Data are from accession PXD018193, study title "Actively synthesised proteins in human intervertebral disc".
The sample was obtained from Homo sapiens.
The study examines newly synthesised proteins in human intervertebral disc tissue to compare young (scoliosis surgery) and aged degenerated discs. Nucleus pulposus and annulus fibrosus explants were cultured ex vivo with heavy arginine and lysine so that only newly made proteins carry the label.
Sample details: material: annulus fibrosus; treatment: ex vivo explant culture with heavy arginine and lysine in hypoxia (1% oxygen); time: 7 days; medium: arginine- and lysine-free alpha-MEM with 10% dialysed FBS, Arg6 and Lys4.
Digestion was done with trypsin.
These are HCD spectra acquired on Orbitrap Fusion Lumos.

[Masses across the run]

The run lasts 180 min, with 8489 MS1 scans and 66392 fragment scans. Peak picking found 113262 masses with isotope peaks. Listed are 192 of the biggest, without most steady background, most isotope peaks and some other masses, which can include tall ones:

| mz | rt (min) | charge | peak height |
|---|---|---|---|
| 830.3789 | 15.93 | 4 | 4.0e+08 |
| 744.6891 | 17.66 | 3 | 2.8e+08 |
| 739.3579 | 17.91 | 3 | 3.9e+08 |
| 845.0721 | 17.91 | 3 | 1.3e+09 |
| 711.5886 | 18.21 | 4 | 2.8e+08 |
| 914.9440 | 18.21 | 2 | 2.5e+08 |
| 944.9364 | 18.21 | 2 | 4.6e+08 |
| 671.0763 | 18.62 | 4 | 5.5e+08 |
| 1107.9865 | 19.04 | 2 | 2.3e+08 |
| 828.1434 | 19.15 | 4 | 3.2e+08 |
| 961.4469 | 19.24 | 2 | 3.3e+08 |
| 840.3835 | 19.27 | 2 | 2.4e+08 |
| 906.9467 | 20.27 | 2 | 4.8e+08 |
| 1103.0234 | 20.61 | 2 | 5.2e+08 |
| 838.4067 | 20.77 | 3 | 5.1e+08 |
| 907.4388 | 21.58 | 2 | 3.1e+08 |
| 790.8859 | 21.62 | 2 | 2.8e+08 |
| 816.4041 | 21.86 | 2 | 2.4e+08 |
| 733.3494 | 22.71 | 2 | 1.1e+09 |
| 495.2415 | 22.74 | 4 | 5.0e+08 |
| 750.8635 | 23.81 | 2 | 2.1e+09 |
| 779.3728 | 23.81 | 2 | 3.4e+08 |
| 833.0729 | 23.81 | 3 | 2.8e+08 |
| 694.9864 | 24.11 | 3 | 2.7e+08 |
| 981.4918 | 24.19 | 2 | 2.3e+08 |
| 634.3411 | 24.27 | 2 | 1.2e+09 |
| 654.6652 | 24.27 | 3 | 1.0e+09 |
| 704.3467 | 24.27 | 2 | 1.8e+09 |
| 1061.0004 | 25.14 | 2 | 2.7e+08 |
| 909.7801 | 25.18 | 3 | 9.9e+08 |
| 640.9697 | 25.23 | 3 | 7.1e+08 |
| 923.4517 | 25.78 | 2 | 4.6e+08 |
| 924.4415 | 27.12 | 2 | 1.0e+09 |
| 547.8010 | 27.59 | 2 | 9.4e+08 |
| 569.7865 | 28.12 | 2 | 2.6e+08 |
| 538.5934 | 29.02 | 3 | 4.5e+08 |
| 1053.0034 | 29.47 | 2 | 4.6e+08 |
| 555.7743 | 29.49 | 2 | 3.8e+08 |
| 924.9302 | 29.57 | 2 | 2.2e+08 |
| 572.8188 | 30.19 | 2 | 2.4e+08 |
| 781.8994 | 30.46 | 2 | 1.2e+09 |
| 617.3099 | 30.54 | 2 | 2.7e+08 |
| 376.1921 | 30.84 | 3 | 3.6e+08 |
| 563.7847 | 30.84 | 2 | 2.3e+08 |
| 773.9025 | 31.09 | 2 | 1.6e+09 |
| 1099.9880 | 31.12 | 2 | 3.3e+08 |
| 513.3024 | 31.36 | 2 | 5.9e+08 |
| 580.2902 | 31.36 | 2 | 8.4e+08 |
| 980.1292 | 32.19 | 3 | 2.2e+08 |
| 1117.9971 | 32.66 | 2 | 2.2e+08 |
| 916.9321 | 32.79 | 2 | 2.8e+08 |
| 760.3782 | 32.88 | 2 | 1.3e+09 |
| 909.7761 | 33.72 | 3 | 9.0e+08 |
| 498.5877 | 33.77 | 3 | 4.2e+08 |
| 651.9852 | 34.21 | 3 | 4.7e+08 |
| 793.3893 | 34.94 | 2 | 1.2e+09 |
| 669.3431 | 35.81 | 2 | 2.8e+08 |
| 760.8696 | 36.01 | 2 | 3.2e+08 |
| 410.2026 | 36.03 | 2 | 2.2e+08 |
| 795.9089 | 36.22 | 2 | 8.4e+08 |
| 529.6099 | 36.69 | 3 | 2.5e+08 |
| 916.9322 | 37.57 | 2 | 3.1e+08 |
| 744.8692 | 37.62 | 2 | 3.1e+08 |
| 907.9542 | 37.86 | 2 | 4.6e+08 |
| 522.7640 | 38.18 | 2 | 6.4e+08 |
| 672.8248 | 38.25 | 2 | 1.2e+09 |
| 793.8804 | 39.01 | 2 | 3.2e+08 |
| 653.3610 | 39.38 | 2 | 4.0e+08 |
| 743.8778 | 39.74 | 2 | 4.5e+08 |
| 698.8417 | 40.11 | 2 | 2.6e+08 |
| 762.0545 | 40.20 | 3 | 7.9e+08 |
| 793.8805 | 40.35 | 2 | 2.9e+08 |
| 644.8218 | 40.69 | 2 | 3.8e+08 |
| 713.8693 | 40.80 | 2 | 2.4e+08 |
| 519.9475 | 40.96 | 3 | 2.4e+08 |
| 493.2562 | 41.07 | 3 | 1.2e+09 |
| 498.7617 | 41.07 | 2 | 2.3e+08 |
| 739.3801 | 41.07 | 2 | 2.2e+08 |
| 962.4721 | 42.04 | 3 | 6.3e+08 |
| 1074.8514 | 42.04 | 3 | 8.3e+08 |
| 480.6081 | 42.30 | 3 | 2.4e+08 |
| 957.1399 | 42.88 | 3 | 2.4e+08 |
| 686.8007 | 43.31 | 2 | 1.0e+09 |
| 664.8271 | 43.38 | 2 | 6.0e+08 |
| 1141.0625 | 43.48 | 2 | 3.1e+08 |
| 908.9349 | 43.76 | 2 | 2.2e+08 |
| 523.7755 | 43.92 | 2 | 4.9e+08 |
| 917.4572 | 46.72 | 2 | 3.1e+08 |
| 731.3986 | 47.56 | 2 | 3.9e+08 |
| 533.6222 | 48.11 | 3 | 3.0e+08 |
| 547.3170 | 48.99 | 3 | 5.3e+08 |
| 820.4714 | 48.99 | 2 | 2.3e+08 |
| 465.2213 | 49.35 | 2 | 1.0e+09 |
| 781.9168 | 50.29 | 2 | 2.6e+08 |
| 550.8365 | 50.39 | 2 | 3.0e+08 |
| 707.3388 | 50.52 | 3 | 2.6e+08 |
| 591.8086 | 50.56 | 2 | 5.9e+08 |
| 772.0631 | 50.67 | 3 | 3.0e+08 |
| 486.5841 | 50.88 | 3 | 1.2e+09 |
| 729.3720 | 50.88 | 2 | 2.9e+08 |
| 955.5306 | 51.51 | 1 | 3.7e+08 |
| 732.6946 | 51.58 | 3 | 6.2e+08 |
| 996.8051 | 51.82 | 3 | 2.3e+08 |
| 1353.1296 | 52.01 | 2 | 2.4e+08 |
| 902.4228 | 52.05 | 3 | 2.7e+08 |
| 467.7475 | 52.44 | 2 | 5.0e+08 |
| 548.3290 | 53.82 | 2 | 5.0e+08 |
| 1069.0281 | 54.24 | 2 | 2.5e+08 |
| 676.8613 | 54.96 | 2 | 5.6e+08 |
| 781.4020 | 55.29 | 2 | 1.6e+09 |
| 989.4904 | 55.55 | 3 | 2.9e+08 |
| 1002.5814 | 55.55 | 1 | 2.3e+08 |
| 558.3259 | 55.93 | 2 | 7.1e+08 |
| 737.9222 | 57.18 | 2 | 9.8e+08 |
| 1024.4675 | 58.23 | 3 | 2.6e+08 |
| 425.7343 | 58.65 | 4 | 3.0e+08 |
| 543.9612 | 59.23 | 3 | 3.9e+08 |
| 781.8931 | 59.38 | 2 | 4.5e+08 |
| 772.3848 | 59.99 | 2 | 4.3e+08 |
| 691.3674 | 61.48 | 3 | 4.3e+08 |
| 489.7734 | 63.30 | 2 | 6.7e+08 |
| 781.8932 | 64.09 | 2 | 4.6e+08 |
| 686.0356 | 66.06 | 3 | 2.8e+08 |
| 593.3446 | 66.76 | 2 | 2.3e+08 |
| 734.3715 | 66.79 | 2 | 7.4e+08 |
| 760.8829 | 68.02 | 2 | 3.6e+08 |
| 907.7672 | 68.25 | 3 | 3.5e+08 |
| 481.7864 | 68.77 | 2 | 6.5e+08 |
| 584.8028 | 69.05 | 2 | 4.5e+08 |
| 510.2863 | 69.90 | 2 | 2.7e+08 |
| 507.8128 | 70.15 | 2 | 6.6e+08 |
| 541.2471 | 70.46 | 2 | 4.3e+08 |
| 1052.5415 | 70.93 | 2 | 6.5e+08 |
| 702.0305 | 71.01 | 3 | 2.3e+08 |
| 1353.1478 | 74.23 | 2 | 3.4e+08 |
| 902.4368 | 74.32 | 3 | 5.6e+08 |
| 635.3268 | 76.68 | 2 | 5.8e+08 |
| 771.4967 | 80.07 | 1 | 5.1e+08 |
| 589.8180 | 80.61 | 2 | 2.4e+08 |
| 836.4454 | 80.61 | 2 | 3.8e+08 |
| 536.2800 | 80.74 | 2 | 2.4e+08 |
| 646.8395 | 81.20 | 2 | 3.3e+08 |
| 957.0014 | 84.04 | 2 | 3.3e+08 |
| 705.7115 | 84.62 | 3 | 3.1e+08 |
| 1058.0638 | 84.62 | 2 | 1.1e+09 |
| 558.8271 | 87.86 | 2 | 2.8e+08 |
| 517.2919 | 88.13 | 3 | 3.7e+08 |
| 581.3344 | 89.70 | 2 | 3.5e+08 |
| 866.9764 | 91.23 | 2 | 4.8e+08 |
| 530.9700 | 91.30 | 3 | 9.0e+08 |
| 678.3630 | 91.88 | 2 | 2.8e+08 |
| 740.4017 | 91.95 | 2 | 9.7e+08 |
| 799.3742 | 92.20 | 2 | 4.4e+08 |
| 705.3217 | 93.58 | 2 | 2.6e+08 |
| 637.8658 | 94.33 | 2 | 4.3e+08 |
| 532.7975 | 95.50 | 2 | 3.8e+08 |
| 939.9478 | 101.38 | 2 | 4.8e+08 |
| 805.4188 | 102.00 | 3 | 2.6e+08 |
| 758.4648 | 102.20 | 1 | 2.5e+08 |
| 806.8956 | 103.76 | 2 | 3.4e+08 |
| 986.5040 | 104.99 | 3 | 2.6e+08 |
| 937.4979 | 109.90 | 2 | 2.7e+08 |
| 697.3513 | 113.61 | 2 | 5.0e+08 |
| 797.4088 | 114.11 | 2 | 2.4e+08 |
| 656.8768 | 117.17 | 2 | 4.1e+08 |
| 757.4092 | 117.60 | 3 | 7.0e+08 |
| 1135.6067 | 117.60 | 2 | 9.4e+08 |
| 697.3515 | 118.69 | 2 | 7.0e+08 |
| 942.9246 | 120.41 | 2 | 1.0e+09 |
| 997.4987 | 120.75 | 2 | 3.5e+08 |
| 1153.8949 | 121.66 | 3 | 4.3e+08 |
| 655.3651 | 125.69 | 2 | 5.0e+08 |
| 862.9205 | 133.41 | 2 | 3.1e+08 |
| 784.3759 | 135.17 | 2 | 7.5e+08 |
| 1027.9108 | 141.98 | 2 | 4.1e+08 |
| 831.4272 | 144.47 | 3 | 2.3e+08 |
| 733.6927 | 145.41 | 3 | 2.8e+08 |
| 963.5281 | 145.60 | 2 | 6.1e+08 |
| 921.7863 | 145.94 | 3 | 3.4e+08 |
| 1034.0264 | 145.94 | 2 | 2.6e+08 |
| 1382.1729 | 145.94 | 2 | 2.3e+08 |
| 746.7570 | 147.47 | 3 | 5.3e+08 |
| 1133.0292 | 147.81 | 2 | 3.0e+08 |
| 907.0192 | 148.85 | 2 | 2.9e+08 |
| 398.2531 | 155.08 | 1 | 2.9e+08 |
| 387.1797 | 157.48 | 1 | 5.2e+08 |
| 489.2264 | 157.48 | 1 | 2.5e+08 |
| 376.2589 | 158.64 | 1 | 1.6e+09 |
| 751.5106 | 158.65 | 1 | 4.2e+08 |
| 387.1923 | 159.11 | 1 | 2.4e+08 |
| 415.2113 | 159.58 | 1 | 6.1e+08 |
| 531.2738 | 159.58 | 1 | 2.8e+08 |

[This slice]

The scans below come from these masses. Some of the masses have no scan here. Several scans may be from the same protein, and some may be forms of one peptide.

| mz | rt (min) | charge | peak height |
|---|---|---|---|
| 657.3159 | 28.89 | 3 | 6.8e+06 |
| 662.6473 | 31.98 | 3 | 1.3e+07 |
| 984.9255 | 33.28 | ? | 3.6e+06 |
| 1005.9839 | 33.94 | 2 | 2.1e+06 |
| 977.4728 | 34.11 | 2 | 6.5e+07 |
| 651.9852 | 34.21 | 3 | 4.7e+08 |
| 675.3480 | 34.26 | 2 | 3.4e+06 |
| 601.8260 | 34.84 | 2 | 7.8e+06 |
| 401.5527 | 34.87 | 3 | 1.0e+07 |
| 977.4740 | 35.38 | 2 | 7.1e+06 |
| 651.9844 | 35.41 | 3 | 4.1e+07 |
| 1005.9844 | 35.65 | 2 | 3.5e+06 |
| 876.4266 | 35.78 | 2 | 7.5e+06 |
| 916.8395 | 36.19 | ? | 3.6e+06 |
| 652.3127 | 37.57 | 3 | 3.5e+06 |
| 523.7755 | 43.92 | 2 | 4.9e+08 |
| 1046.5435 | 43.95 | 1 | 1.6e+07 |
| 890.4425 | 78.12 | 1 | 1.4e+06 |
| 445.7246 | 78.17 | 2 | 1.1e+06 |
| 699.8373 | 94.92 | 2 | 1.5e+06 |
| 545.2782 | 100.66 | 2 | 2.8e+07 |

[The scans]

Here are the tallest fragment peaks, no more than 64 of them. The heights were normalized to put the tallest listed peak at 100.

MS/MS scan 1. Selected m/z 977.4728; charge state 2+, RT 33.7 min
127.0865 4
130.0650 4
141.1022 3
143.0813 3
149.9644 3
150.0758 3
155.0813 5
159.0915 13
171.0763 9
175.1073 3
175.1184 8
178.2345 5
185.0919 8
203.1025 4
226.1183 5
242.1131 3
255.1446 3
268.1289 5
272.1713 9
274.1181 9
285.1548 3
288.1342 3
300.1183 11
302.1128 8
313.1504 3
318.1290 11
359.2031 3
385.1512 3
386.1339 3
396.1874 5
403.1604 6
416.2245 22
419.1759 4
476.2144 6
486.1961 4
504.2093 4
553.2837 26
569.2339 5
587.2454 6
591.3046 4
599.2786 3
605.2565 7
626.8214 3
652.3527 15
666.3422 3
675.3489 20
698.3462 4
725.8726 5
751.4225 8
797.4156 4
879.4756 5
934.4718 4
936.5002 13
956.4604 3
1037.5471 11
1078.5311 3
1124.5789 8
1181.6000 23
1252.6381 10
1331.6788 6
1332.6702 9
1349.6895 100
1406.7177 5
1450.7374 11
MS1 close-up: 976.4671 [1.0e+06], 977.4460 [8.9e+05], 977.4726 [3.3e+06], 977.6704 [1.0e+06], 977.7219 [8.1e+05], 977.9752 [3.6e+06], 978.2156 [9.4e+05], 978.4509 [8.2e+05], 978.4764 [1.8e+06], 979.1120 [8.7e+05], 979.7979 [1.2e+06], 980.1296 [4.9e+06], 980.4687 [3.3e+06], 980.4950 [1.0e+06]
Top hit: TTDWTPAGSTGQVVHGSPR [99%]
From: Cartilage intermediate layer protein 1 (CILP, O75339)
Marked peaks: 175.1184: y_1, 272.1713: y_2, 359.2031: y_3, 416.2245: y_4, 553.2837: y_5, 652.3527: y_6, 751.4225: y_7, 879.4756: y_8, 936.5002: y_9, 1037.5471: y_10, 1124.5789: y_11, 1181.6000: y_12, 591.3046: y_12 2+, 1252.6381: y_13, 626.8214: y_13 2+, 1349.6895: y_14, 675.3489: y_14 2+, 1450.7374: y_15, 725.8726: y_15 2+, 203.1025: b_2, 318.1290: b_3, 504.2093: b_4, 605.2565: b_5, 255.1446: y_2-NH3, 1331.6788: y_14-H2O, 1332.6702: y_14-NH3, 666.3422: y_14-H2O 2+, 185.0919: b_2-H2O, 300.1183: b_3-H2O, 486.1961: b_4-H2O, 587.2454: b_5-H2O, 175.1073: a_2, 476.2144: a_4, 226.1183: int(PAG), 242.1131: int(GSP), 274.1181: int(DW-CO), 285.1548: int(GQV), 288.1342: int(WT), 302.1128: int(DW), 313.1504: int(PAGS), 385.1512: int(TDW-H2O), 403.1604: int(TDW), 159.0915: imm(W)

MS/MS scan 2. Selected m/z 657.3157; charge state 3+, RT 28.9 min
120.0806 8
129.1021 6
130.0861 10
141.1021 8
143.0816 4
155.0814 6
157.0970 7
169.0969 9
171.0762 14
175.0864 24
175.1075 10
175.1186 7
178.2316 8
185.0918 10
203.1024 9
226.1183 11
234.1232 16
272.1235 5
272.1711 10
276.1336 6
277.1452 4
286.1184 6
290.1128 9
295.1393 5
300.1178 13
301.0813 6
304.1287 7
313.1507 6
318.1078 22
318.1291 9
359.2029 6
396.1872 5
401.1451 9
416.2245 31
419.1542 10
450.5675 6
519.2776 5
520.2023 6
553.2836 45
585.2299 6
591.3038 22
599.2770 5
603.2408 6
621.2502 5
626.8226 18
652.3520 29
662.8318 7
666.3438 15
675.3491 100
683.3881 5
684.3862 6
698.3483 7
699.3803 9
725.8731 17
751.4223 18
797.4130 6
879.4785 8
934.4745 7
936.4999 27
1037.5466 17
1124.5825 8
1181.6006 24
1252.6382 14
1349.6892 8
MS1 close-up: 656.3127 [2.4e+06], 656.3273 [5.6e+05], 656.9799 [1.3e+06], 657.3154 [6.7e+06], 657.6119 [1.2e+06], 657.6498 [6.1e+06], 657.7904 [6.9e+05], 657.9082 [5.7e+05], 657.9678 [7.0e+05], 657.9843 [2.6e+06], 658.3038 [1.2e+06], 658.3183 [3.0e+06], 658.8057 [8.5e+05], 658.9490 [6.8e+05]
Relative to scan 1, the neutral mass is about 15.99 Da heavier. The peaks in common include that scan's y_11, y_12, y_12 2+, y_13, y_13 2+, y_14, y_14 2+ and y_15 2+. Moved by the same mass: scan 1's b_4 to 520.2023, b_5 to 621.2502.
Top hit: TTDW[Oxidation]TPAGSTGQVVHGSPR [90%]
From: Cartilage intermediate layer protein 1 (CILP, O75339)
Marked peaks: 175.1186: y_1, 272.1711: y_2, 359.2029: y_3, 416.2245: y_4, 553.2836: y_5, 277.1452: y_5 2+, 652.3520: y_6, 751.4223: y_7, 879.4785: y_8, 936.4999: y_9, 1037.5466: y_10, 519.2776: y_10 2+, 1124.5825: y_11, 1181.6006: y_12, 591.3038: y_12 2+, 1252.6382: y_13, 626.8226: y_13 2+, 1349.6892: y_14, 675.3491: y_14 2+, 725.8731: y_15 2+, 203.1024: b_2, 318.1291: b_3, 520.2023: b_4, 621.2502: b_5, 666.3438: y_14-H2O 2+, 185.0918: b_2-H2O, 300.1178: b_3-H2O, 603.2408: b_5-H2O, 175.1075: a_2, 141.1021: int(PA-CO), 169.0969: int(PA), 226.1183: int(PAG), 276.1336: int(W[Oxidation]T-CO), 286.1184: int(W[Oxidation]T-H2O), 290.1128: int(DW[Oxidation]-CO), 304.1287: int(W[Oxidation]T), 313.1507: int(PAGS), 318.1078: int(DW[Oxidation]), 401.1451: int(TDW[Oxidation]-H2O), 419.1542: int(TDW[Oxidation])

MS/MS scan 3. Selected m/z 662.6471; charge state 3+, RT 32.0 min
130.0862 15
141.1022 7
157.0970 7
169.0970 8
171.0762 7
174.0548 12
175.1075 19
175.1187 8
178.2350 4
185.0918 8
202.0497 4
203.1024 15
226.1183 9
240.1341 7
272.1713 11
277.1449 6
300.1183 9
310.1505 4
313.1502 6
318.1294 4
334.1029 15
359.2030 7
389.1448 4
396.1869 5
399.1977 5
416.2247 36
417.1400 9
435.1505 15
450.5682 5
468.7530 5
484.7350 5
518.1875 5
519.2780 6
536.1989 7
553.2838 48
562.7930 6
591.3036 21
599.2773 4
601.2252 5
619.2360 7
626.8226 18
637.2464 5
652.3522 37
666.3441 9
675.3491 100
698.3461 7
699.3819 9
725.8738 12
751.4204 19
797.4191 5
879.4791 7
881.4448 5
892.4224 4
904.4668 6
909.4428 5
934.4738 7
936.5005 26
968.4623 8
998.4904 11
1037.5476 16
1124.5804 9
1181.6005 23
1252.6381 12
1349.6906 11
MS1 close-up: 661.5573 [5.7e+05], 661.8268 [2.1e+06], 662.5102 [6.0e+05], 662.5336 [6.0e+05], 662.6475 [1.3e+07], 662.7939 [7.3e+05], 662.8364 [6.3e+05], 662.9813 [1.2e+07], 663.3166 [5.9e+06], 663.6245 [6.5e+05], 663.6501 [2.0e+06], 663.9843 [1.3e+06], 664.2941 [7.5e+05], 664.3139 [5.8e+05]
Compared with scan 1, this peptide measures about 31.99 Da heavier. The peaks in common include that scan's y_11, y_12, y_12 2+, y_13, y_13 2+, y_14, y_14 2+ and y_15 2+. Shifted by that mass: scan 1's b_4 to 536.1989, b_5 to 637.2464.
Top hit: TTDW[Dioxidation]TPAGSTGQVVHGSPR [90%]
From: Cartilage intermediate layer protein 1 (CILP, O75339)
Marked peaks: 175.1187: y_1, 272.1713: y_2, 359.2030: y_3, 416.2247: y_4, 553.2838: y_5, 277.1449: y_5 2+, 652.3522: y_6, 751.4204: y_7, 879.4791: y_8, 936.5005: y_9, 468.7530: y_9 2+, 1037.5476: y_10, 519.2780: y_10 2+, 1124.5804: y_11, 562.7930: y_11 2+, 1181.6005: y_12, 591.3036: y_12 2+, 1252.6381: y_13, 626.8226: y_13 2+, 1349.6906: y_14, 675.3491: y_14 2+, 725.8738: y_15 2+, 892.4224: y_17 2+, 203.1024: b_2, 318.1294: b_3, 536.1989: b_4, 637.2464: b_5, 399.1977: y_4-NH3, 666.3441: y_14-H2O 2+, 185.0918: b_2-H2O, 300.1183: b_3-H2O, 518.1875: b_4-H2O, 619.2360: b_5-H2O, 175.1075: a_2, 141.1022: int(PA-CO), 169.0970: int(PA), 226.1183: int(PAG), 313.1502: int(PAGS), 334.1029: int(DW[Dioxidation]), 417.1400: int(TDW[Dioxidation]-H2O), 435.1505: int(TDW[Dioxidation])

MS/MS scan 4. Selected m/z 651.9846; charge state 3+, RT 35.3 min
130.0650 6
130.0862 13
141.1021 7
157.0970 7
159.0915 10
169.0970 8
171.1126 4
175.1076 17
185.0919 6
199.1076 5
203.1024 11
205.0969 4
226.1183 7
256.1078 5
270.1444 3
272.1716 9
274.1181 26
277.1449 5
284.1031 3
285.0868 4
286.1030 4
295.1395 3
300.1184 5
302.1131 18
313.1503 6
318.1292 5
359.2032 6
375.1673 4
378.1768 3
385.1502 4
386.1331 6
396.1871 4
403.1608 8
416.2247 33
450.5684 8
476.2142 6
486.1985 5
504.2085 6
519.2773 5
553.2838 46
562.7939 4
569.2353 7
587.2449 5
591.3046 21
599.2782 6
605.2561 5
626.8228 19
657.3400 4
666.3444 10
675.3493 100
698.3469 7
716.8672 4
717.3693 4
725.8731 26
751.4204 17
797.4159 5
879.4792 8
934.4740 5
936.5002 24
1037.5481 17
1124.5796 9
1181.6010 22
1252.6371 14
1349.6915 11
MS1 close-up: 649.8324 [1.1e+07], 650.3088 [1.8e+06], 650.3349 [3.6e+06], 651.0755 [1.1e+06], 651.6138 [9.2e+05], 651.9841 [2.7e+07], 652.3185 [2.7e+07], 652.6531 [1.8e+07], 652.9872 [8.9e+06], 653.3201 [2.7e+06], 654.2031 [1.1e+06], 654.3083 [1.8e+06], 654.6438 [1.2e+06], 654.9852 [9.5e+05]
Same neutral mass as scan 1, at another charge, but 2 min later. Recurring here: that scan's y_11, y_12, y_12 2+, y_13, y_13 2+, y_14, y_14 2+ and y_15 2+.
Top hit: TTDWTPAGSTGQVVHGSPR [99%]
From: Cartilage intermediate layer protein 1 (CILP, O75339)
Marked peaks: 272.1716: y_2, 359.2032: y_3, 416.2247: y_4, 553.2838: y_5, 277.1449: y_5 2+, 751.4204: y_7, 879.4792: y_8, 936.5002: y_9, 1037.5481: y_10, 519.2773: y_10 2+, 1124.5796: y_11, 562.7939: y_11 2+, 1181.6010: y_12, 591.3046: y_12 2+, 1252.6371: y_13, 626.8228: y_13 2+, 1349.6915: y_14, 675.3493: y_14 2+, 725.8731: y_15 2+, 203.1024: b_2, 318.1292: b_3, 504.2085: b_4, 605.2561: b_5, 666.3444: y_14-H2O 2+, 716.8672: y_15-H2O 2+, 185.0919: b_2-H2O, 300.1184: b_3-H2O, 486.1985: b_4-H2O, 587.2449: b_5-H2O, 175.1076: a_2, 476.2142: a_4, 141.1021: int(PA-CO), 169.0970: int(PA), 171.1126: int(TP-CO), 199.1076: int(TP), 226.1183: int(PAG), 270.1444: int(TPA), 274.1181: int(DW-CO), 302.1131: int(DW), 313.1503: int(PAGS), 385.1502: int(TDW-H2O), 403.1608: int(TDW), 159.0915: imm(W), 717.3693: y_15-H2O 2+ iso1

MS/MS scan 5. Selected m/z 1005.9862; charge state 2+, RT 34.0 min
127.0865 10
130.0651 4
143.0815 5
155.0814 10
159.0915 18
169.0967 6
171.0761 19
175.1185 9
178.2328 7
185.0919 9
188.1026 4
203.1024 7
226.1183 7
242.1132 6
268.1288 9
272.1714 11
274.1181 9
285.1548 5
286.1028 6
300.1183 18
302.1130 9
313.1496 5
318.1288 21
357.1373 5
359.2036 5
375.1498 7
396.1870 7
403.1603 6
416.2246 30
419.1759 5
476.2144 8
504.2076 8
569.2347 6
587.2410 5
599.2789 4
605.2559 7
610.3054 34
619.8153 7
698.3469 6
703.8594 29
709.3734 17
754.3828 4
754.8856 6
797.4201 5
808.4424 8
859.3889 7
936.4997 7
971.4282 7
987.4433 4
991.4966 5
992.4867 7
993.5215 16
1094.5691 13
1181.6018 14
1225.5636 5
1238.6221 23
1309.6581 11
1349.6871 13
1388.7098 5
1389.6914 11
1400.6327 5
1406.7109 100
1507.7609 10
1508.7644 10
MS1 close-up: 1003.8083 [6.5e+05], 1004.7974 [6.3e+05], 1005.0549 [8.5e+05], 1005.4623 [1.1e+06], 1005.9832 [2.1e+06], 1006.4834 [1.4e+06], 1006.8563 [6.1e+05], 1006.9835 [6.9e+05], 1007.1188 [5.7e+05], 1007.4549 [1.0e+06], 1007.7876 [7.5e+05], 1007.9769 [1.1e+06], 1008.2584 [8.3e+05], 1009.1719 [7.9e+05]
Compared with scan 4, the neutral mass is about 57.03 Da heavier. The peaks in common include scan 4's b_2, b_3, b_4, b_5, y_2, y_3 and y_4. Shifted by that mass: that scan's y_5 to 610.3054, y_7 to 808.4424, y_8 to 936.4997, y_9 to 993.5215, y_10 to 1094.5691.
Top hit: TTDWTPAGSTGQVVH[Carbamidomethyl]GSPR [90%]
From: Cartilage intermediate layer protein 1 (CILP, O75339)
Marked peaks: 175.1185: y_1, 272.1714: y_2, 359.2036: y_3, 416.2246: y_4, 610.3054: y_5, 709.3734: y_6, 808.4424: y_7, 936.4997: y_8, 993.5215: y_9, 1094.5691: y_10, 1181.6018: y_11, 1238.6221: y_12, 619.8153: y_12 2+, 1309.6581: y_13, 1406.7109: y_14, 703.8594: y_14 2+, 1507.7609: y_15, 754.3828: y_15 2+, 203.1024: b_2, 318.1288: b_3, 504.2076: b_4, 605.2559: b_5, 1388.7098: y_14-H2O, 1389.6914: y_14-NH3, 185.0919: b_2-H2O, 300.1183: b_3-H2O, 587.2410: b_5-H2O, 476.2144: a_4, 169.0967: int(PA), 226.1183: int(PAG), 242.1132: int(GSP), 274.1181: int(DW-CO), 285.1548: int(GQV), 302.1130: int(DW), 313.1496: int(PAGS), 403.1603: int(TDW), 159.0915: imm(W), 754.8856: y_15 2+ iso1, 1508.7644: y_15 iso1

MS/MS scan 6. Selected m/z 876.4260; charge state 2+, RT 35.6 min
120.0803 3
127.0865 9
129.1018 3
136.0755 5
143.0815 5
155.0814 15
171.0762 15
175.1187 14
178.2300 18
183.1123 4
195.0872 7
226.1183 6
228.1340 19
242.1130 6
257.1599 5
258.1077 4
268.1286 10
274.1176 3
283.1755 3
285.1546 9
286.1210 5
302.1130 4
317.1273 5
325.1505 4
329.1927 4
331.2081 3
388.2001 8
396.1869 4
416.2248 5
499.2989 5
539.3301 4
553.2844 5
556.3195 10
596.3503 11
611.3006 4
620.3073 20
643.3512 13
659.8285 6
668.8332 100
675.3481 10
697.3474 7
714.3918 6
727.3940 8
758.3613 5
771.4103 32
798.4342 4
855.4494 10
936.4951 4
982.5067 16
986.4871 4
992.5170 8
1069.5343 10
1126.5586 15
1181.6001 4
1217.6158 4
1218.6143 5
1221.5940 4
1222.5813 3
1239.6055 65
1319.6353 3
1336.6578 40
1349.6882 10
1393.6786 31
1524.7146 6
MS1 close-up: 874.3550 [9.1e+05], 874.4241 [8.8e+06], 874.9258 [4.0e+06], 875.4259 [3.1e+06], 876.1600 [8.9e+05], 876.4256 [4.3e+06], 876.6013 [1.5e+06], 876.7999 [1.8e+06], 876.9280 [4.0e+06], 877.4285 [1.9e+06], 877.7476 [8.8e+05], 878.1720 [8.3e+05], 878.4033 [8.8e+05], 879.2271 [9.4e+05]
Compared with scan 1, this peptide measures about 202.09 Da lighter. Recurring here: scan 1's y_1, y_4, y_5, y_9, y_12, y_14 and y_14 2+. Shifted by that mass: that scan's b_4 to 302.1130 (b_2 here).
Top hit: DWTPAGSTGQVVHGSPR [80%]; else another sequence or form [20%]
From: Cartilage intermediate layer protein 1 (CILP, O75339), if the peptide is right
Marked peaks: 175.1187: y_1, 416.2248: y_4, 553.2844: y_5, 936.4951: y_9, 1181.6001: y_12, 1349.6882: y_14, 675.3481: y_14 2+, 302.1130: b_2, 274.1176: a_2

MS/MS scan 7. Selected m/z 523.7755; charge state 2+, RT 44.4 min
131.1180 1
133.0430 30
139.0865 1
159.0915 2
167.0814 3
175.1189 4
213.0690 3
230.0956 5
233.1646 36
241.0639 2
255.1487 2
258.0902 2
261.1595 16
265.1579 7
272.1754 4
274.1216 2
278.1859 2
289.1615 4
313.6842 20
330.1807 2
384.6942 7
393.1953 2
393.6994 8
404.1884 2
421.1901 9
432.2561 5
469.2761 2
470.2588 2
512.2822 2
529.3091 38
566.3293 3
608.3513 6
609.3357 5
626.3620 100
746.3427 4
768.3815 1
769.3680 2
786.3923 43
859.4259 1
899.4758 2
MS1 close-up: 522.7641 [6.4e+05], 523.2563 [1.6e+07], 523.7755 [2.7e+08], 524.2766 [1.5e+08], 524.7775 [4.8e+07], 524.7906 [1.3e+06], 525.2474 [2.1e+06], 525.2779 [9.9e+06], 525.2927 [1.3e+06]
Top hit: FLC[Carbamidomethyl]PPGSLR [99%]
From: Cartilage intermediate layer protein 1 (CILP, O75339)
Marked peaks: 175.1189: y_1, 432.2561: y_4, 529.3091: y_5, 265.1579: y_5 2+, 626.3620: y_6, 313.6842: y_6 2+, 786.3923: y_7, 393.6994: y_7 2+, 899.4758: y_8, 261.1595: b_2, 421.1901: b_3, 512.2822: y_5-NH3, 608.3513: y_6-H2O, 609.3357: y_6-NH3, 768.3815: y_7-H2O, 769.3680: y_7-NH3, 384.6942: y_7-H2O 2+, 233.1646: a_2, 393.1953: a_3, 230.0956: int(C[Carbamidomethyl]P-CO), 258.0902: int(C[Carbamidomethyl]P), 274.1216: int(LC[Carbamidomethyl]), 133.0430: imm(C(cam))

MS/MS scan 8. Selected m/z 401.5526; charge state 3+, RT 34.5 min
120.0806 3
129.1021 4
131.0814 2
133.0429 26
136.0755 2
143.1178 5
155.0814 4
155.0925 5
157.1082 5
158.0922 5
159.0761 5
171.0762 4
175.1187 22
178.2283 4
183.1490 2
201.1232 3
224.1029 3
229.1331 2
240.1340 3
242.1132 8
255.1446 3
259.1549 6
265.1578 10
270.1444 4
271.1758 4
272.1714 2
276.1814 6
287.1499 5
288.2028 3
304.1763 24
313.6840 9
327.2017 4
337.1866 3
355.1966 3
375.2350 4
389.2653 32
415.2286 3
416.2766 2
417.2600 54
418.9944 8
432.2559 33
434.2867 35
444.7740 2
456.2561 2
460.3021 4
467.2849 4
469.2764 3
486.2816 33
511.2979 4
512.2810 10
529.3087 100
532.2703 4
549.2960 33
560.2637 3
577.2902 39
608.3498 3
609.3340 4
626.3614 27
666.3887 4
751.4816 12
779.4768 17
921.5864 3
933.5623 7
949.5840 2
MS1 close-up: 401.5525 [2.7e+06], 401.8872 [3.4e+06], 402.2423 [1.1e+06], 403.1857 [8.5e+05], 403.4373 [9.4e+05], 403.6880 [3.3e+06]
Relative to scan 7, the neutral mass is about 156.10 Da heavier. Recurring here: that scan's y_1, y_4, y_5, y_5 2+, y_6 and y_6 2+. Shifted by that mass: that scan's b_2 to 417.2600 (b_3 here), b_3 to 577.2902 (b_4 here).
Top hit: RFLC[Carbamidomethyl]PPGSLR [99%]
From: Cartilage intermediate layer protein 1 (CILP, O75339)
Marked peaks: 175.1187: y_1, 288.2028: y_2, 375.2350: y_3, 432.2559: y_4, 529.3087: y_5, 265.1578: y_5 2+, 626.3614: y_6, 313.6840: y_6 2+, 304.1763: b_2, 417.2600: b_3, 577.2902: b_4, 157.1082: y_1-H2O, 158.0922: y_1-NH3, 271.1758: y_2-NH3, 415.2286: y_4-NH3, 511.2979: y_5-H2O, 512.2810: y_5-NH3, 608.3498: y_6-H2O, 609.3340: y_6-NH3, 287.1499: b_2-NH3, 560.2637: b_4-NH3, 276.1814: a_2, 389.2653: a_3, 549.2960: a_4, 155.0814: int(PG), 201.1232: int(SL), 224.1029: int(PGS-H2O), 242.1132: int(PGS), 355.1966: int(PGSL), 120.0806: imm(F), 133.0429: imm(C(cam))

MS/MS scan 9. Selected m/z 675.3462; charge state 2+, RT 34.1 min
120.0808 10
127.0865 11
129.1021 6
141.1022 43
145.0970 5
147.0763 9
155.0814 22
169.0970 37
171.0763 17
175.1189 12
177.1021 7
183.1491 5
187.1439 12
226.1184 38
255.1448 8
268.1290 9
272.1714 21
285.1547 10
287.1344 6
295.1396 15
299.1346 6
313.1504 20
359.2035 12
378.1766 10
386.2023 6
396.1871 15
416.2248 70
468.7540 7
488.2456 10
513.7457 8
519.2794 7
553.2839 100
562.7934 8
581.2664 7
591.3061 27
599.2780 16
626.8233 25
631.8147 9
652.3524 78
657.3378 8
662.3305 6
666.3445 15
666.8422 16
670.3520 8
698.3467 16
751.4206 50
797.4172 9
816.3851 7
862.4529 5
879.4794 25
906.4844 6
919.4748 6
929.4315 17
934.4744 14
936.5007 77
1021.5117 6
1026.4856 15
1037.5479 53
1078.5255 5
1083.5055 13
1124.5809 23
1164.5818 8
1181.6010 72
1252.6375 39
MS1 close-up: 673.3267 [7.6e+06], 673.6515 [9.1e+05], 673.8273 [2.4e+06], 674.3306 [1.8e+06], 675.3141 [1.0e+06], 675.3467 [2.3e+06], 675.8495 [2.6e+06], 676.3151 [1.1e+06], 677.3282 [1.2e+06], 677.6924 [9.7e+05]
Against scan 1, the neutral mass is about 604.25 Da lighter. Recurring here: scan 1's y_8, y_9, y_10, y_11, y_12, y_12 2+, y_13 and y_13 2+.
Top hit: PAGSTGQVVHGSPR [99%]
From: Cartilage intermediate layer protein 1 (CILP, O75339)
Marked peaks: 175.1189: y_1, 272.1714: y_2, 359.2035: y_3, 416.2248: y_4, 553.2839: y_5, 652.3524: y_6, 751.4206: y_7, 879.4794: y_8, 936.5007: y_9, 468.7540: y_9 2+, 1037.5479: y_10, 519.2794: y_10 2+, 1124.5809: y_11, 562.7934: y_11 2+, 1181.6010: y_12, 591.3061: y_12 2+, 1252.6375: y_13, 626.8233: y_13 2+, 169.0970: b_2, 226.1184: b_3, 313.1504: b_4, 599.2780: b_7, 698.3467: b_8, 797.4172: b_9, 934.4744: b_10, 1078.5255: b_12, 255.1448: y_2-NH3, 862.4529: y_8-NH3, 919.4748: y_9-NH3, 1164.5818: y_12-NH3, 295.1396: b_4-H2O, 396.1871: b_5-H2O, 581.2664: b_7-H2O, 141.1022: a_2, 285.1547: a_4, 670.3520: a_8, 906.4844: a_10, 666.3445: precursor-H2O 2+, 666.8422: precursor-NH3 2+, 287.1344: int(TGQ), 386.2023: int(TGQV)

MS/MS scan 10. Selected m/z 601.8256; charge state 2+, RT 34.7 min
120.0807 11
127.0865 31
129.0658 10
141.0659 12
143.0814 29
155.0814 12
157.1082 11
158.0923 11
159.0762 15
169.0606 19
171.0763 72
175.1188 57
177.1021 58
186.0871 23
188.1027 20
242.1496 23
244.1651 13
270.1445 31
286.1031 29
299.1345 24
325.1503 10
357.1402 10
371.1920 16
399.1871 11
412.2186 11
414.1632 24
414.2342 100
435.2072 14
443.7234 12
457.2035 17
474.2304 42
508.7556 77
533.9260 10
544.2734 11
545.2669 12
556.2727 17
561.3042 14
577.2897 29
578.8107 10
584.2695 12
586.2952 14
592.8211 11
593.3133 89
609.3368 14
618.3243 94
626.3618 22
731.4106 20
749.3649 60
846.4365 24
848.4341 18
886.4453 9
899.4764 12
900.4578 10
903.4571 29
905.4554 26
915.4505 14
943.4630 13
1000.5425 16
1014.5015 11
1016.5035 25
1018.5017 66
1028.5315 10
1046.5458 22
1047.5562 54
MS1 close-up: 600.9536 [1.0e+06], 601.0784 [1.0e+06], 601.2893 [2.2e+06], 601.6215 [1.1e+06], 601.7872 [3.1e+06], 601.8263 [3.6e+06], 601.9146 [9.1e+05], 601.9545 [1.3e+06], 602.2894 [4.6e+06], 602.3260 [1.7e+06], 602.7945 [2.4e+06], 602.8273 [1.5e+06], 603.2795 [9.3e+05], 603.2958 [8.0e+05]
Same neutral mass as scan 8, in a different charge state and at about the same time. Recurring here: that scan's b_4, y_1 and y_6.
Top hit: RFLC[Carbamidomethyl]PPGSLR [85%]; else another sequence or form [15%]
From: Cartilage intermediate layer protein 1 (CILP, O75339)
Marked peaks: 175.1188: y_1, 626.3618: y_6, 899.4764: y_8, 1046.5458: y_9, 577.2897: b_4, 915.4505: b_8, 1028.5315: b_9, 157.1082: y_1-H2O, 158.0923: y_1-NH3, 609.3368: y_6-NH3, 1000.5425: a_9, 592.8211: precursor-H2O 2+, 593.3133: precursor-NH3 2+, 120.0807: imm(F)

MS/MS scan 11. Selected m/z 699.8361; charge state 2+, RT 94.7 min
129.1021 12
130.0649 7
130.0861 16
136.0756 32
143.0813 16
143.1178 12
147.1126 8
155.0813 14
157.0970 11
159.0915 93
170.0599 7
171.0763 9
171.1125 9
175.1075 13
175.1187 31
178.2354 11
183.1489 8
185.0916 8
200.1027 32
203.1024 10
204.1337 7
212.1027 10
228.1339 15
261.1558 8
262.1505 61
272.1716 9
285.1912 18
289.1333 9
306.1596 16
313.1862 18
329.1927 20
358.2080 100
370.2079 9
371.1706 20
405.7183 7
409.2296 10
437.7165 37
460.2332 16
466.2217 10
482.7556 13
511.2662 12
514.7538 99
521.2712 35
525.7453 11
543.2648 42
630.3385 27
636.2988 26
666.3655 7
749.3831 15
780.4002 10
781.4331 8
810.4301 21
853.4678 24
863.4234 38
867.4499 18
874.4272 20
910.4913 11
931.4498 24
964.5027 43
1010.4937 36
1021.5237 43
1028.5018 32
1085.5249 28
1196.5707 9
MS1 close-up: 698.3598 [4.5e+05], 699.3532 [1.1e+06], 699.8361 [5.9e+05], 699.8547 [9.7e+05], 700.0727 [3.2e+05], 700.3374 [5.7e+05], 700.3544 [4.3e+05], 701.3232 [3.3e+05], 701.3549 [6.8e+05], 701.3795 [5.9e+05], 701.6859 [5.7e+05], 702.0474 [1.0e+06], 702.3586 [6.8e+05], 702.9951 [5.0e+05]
Top hit: TTWFNIDYPGGK [99%]
From: Cartilage intermediate layer protein 1 (CILP, O75339)
Marked peaks: 147.1126: y_1, 204.1337: y_2, 261.1558: y_3, 358.2080: y_4, 521.2712: y_5, 636.2988: y_6, 749.3831: y_7, 863.4234: y_8, 1010.4937: y_9, 1196.5707: y_10, 203.1024: b_2, 129.1021: y_1-H2O, 130.0861: y_1-NH3, 185.0916: b_2-H2O, 371.1706: b_3-H2O, 175.1075: a_2, 212.1027: int(PGG), 136.0756: imm(Y), 159.0915: imm(W)

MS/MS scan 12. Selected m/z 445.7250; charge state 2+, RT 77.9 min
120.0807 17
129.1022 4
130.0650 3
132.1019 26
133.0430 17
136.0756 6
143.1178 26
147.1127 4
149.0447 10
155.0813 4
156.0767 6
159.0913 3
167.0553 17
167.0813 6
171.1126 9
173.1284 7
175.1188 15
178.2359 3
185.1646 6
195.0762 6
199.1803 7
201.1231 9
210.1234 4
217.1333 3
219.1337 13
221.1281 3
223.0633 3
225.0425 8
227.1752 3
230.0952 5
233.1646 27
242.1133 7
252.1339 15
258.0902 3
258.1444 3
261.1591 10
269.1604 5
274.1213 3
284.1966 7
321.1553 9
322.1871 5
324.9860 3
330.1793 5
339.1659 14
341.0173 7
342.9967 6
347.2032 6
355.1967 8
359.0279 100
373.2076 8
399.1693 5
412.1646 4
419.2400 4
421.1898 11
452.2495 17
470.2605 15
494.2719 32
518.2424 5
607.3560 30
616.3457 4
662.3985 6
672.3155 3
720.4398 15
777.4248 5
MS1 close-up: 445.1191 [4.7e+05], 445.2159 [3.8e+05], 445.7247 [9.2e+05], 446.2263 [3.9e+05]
Against scan 7, this peptide measures about 156.10 Da lighter. The peaks in common include scan 7's b_2 and b_3. Shifted by that mass: that scan's y_5 to 373.2076 (y_4 here), y_6 to 470.2605 (y_5 here).
Top hit: FLC[Carbamidomethyl]PPGSL [95%]
From: Cartilage intermediate layer protein 1 (CILP, O75339)
Marked peaks: 132.1019: y_1, 219.1337: y_2, 373.2076: y_4, 470.2605: y_5, 261.1591: b_2, 421.1898: b_3, 518.2424: b_4, 672.3155: b_6, 201.1231: y_2-H2O, 258.1444: y_3-H2O, 355.1967: y_4-H2O, 452.2495: y_5-H2O, 233.1646: a_2, 242.1133: int(PGS), 252.1339: int(PPG), 339.1659: int(PPGS), 412.1646: int(C[Carbamidomethyl]PPG), 120.0807: imm(F), 133.0430: imm(C(cam))

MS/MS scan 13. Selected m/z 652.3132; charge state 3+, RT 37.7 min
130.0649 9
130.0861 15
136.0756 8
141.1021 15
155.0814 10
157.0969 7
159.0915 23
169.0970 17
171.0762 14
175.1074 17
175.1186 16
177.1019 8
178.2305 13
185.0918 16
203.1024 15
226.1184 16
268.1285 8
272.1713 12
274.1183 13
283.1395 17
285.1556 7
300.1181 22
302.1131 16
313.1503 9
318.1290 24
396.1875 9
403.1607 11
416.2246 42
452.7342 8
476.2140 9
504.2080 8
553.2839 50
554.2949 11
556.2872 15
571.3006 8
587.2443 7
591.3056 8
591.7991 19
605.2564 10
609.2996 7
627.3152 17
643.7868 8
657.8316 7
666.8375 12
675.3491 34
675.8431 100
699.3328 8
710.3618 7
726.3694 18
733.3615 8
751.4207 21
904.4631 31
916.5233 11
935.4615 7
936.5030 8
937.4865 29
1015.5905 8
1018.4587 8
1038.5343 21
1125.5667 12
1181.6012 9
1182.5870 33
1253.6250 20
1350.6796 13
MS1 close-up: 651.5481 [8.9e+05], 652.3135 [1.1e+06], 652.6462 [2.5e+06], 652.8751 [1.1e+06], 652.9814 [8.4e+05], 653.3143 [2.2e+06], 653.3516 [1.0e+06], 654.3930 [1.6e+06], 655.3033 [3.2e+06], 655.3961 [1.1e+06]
Against scan 4, this peptide measures about 0.99 Da heavier. The peaks in common include scan 4's b_2, b_3, b_4, b_5, y_2, y_4, y_5 and y_7. Shifted by that mass, divided by the ion's charge: that scan's y_9 to 937.4865, y_10 to 1038.5343, y_11 to 1125.5667, y_12 to 1182.5870, y_12 2+ to 591.7991.
Top hit: TTDWTPAGSTGQ[Deamidated]VVHGSPR [95%]
From: Cartilage intermediate layer protein 1 (CILP, O75339)
Marked peaks: 175.1186: y_1, 272.1713: y_2, 416.2246: y_4, 553.2839: y_5, 751.4207: y_7, 937.4865: y_9, 1038.5343: y_10, 1125.5667: y_11, 1182.5870: y_12, 591.7991: y_12 2+, 1253.6250: y_13, 627.3152: y_13 2+, 1350.6796: y_14, 675.8431: y_14 2+, 726.3694: y_15 2+, 203.1024: b_2, 318.1290: b_3, 504.2080: b_4, 605.2564: b_5, 1018.4587: b_10, 666.8375: y_14-H2O 2+, 185.0918: b_2-H2O, 300.1181: b_3-H2O, 587.2443: b_5-H2O, 175.1074: a_2, 476.2140: a_4, 141.1021: int(PA-CO), 169.0970: int(PA), 226.1184: int(PAG), 274.1183: int(DW-CO), 302.1131: int(DW), 313.1503: int(PAGS), 403.1607: int(TDW), 159.0915: imm(W)

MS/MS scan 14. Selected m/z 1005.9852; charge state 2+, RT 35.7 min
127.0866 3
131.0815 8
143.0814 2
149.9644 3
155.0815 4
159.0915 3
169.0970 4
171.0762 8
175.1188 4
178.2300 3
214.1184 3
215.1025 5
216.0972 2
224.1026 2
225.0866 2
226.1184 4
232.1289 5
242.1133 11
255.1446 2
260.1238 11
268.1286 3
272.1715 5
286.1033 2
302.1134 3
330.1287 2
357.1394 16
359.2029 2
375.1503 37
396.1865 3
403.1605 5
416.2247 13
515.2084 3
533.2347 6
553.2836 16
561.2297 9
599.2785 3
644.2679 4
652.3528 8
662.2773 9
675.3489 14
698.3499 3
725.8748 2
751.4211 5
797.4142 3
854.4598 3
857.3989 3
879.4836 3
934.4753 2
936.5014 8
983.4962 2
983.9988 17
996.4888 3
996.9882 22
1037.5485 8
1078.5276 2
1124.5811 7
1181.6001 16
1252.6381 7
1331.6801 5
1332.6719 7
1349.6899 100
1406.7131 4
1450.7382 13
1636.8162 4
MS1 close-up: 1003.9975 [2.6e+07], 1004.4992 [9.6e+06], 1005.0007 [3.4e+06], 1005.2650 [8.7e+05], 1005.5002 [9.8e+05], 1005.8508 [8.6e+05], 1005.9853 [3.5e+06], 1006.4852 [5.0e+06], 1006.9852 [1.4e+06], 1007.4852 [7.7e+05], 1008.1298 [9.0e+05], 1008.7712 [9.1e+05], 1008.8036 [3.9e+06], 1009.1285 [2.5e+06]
The same precursor as scan 5, but 2 min later. A modification may sit on another residue here, which would move the fragments between the two sites. The peaks in common include scan 5's y_1, y_2, y_3 and y_4.
Top hit: [Carbamidomethyl]-TTDWTPAGSTGQVVHGSPR [75%]; else another sequence or form [25%]
From: Cartilage intermediate layer protein 1 (CILP, O75339), if the peptide is right
Marked peaks: 175.1188: y_1, 272.1715: y_2, 359.2029: y_3, 416.2247: y_4, 553.2836: y_5, 652.3528: y_6, 751.4211: y_7, 879.4836: y_8, 936.5014: y_9, 1037.5485: y_10, 1124.5811: y_11, 1181.6001: y_12, 1252.6381: y_13, 1349.6899: y_14, 675.3489: y_14 2+, 1450.7382: y_15, 725.8748: y_15 2+, 1636.8162: y_16, 260.1238: b_2, 375.1503: b_3, 561.2297: b_4, 662.2773: b_5, 255.1446: y_2-NH3, 1331.6801: y_14-H2O, 1332.6719: y_14-NH3, 242.1133: b_2-H2O, 357.1394: b_3-H2O, 644.2679: b_5-H2O, 131.0815: a_1, 232.1289: a_2, 533.2347: a_4, 996.9882: precursor-H2O 2+, 169.0970: int(PA), 216.0972: int(AGS), 226.1184: int(PAG), 302.1134: int(DW), 403.1605: int(TDW), 159.0915: imm(W)

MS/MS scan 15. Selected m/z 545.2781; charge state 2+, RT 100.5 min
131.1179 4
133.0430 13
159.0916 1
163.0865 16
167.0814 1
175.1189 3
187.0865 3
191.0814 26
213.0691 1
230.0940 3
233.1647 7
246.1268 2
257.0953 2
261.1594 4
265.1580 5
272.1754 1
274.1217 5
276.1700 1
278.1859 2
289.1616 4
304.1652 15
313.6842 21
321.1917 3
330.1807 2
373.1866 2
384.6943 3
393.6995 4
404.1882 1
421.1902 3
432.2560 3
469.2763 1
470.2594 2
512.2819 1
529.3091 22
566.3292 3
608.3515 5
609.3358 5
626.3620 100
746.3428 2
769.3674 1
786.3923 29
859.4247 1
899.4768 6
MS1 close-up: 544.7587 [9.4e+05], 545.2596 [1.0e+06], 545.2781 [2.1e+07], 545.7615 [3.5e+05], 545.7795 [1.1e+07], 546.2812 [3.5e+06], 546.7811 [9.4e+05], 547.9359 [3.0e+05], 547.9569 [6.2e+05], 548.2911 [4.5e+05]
Against scan 7, the neutral mass is about 43.01 Da heavier. Shared peaks include scan 7's y_4, y_5, y_5 2+, y_6, y_6 2+, y_7, y_7 2+ and y_8. Moved by the same mass: scan 7's b_2 to 304.1652.
Top hit: [Carbamyl]-FLC[Carbamidomethyl]PPGSLR [90%]
From: Cartilage intermediate layer protein 1 (CILP, O75339)
Marked peaks: 175.1189: y_1, 432.2560: y_4, 529.3091: y_5, 265.1580: y_5 2+, 626.3620: y_6, 313.6842: y_6 2+, 786.3923: y_7, 393.6995: y_7 2+, 899.4768: y_8, 191.0814: b_1, 304.1652: b_2, 512.2819: y_5-NH3, 608.3515: y_6-H2O, 609.3358: y_6-NH3, 769.3674: y_7-NH3, 384.6943: y_7-H2O 2+, 163.0865: a_1, 276.1700: a_2, 246.1268: int(LC[Carbamidomethyl]-CO), 274.1217: int(LC[Carbamidomethyl]), 133.0430: imm(C(cam))

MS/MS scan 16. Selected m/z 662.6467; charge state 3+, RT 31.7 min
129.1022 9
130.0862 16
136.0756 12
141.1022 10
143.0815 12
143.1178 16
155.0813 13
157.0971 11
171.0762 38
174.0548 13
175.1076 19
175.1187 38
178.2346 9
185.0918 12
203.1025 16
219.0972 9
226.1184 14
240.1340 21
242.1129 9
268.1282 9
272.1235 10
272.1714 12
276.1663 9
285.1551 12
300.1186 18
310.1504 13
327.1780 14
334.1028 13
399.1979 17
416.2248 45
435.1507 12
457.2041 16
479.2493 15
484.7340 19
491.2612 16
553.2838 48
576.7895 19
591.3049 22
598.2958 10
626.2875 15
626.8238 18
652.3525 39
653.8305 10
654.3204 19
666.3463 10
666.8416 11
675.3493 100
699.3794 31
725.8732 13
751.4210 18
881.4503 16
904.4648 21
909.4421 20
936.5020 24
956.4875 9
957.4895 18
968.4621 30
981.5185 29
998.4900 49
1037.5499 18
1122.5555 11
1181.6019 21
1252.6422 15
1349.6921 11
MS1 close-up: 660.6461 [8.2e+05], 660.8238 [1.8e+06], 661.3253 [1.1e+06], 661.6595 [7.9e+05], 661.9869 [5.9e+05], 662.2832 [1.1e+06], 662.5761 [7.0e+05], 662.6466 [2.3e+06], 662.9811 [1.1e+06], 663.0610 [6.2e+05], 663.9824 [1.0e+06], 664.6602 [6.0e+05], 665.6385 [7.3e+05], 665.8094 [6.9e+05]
Same precursor as scan 3 and at about the same time. Shared peaks include scan 3's y_10, y_12, y_12 2+, y_13, y_13 2+, y_14, y_14 2+ and y_15 2+.
Top hit: TTDW[Dioxidation]TPAGSTGQVVHGSPR [90%]
From: Cartilage intermediate layer protein 1 (CILP, O75339)
Marked peaks: 175.1187: y_1, 272.1714: y_2, 416.2248: y_4, 553.2838: y_5, 652.3525: y_6, 751.4210: y_7, 936.5020: y_9, 1037.5499: y_10, 1181.6019: y_12, 591.3049: y_12 2+, 1252.6422: y_13, 626.8238: y_13 2+, 1349.6921: y_14, 675.3493: y_14 2+, 725.8732: y_15 2+, 203.1025: b_2, 399.1979: y_4-NH3, 666.3463: y_14-H2O 2+, 666.8416: y_14-NH3 2+, 185.0918: b_2-H2O, 300.1186: b_3-H2O, 175.1076: a_2, 226.1184: int(PAG), 242.1129: int(GSP), 285.1551: int(GQV), 334.1028: int(DW[Dioxidation]), 435.1507: int(TDW[Dioxidation])

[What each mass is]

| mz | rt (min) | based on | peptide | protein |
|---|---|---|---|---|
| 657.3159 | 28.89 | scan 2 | TTDW[Oxidation]TPAGSTGQVVHGSPR | CILP |
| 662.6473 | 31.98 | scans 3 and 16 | TTDW[Dioxidation]TPAGSTGQVVHGSPR | CILP |
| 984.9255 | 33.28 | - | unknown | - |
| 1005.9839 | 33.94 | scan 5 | TTDWTPAGSTGQVVH[Carbamidomethyl]GSPR | CILP |
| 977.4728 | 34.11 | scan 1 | TTDWTPAGSTGQVVHGSPR | CILP |
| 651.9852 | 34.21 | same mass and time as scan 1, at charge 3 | TTDWTPAGSTGQVVHGSPR | CILP |
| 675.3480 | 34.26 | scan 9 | PAGSTGQVVHGSPR | CILP |
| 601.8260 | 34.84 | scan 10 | RFLC[Carbamidomethyl]PPGSLR | CILP |
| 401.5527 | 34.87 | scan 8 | RFLC[Carbamidomethyl]PPGSLR | CILP |
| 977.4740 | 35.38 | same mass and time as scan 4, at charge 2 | TTDWTPAGSTGQVVHGSPR | CILP |
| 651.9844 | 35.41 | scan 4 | TTDWTPAGSTGQVVHGSPR | CILP |
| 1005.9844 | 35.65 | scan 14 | [Carbamidomethyl]-TTDWTPAGSTGQVVHGSPR (uncertain) | CILP, if the peptide is right |
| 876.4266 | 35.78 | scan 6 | DWTPAGSTGQVVHGSPR (uncertain) | CILP, if the peptide is right |
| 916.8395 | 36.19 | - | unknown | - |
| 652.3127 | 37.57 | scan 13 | TTDWTPAGSTGQ[Deamidated]VVHGSPR | CILP |
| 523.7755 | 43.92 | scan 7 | FLC[Carbamidomethyl]PPGSLR | CILP |
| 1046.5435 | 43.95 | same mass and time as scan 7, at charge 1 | FLC[Carbamidomethyl]PPGSLR | CILP |
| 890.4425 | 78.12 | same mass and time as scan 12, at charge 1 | FLC[Carbamidomethyl]PPGSL | CILP |
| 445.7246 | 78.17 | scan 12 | FLC[Carbamidomethyl]PPGSL | CILP |
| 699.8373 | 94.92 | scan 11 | TTWFNIDYPGGK | CILP |
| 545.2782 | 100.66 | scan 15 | [Carbamyl]-FLC[Carbamidomethyl]PPGSLR | CILP |

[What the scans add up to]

- Scans 1, 2, 3, 4, 5, 7, 8, 9, 10, 11, 12, 13, 15 and 16: 6 peptides of Cartilage intermediate layer protein 1 (CILP, O75339). These scans cover residues 57-68, 96-114 and 136-145 of its 1184 residues. Scans 6 and 14 may belong here too.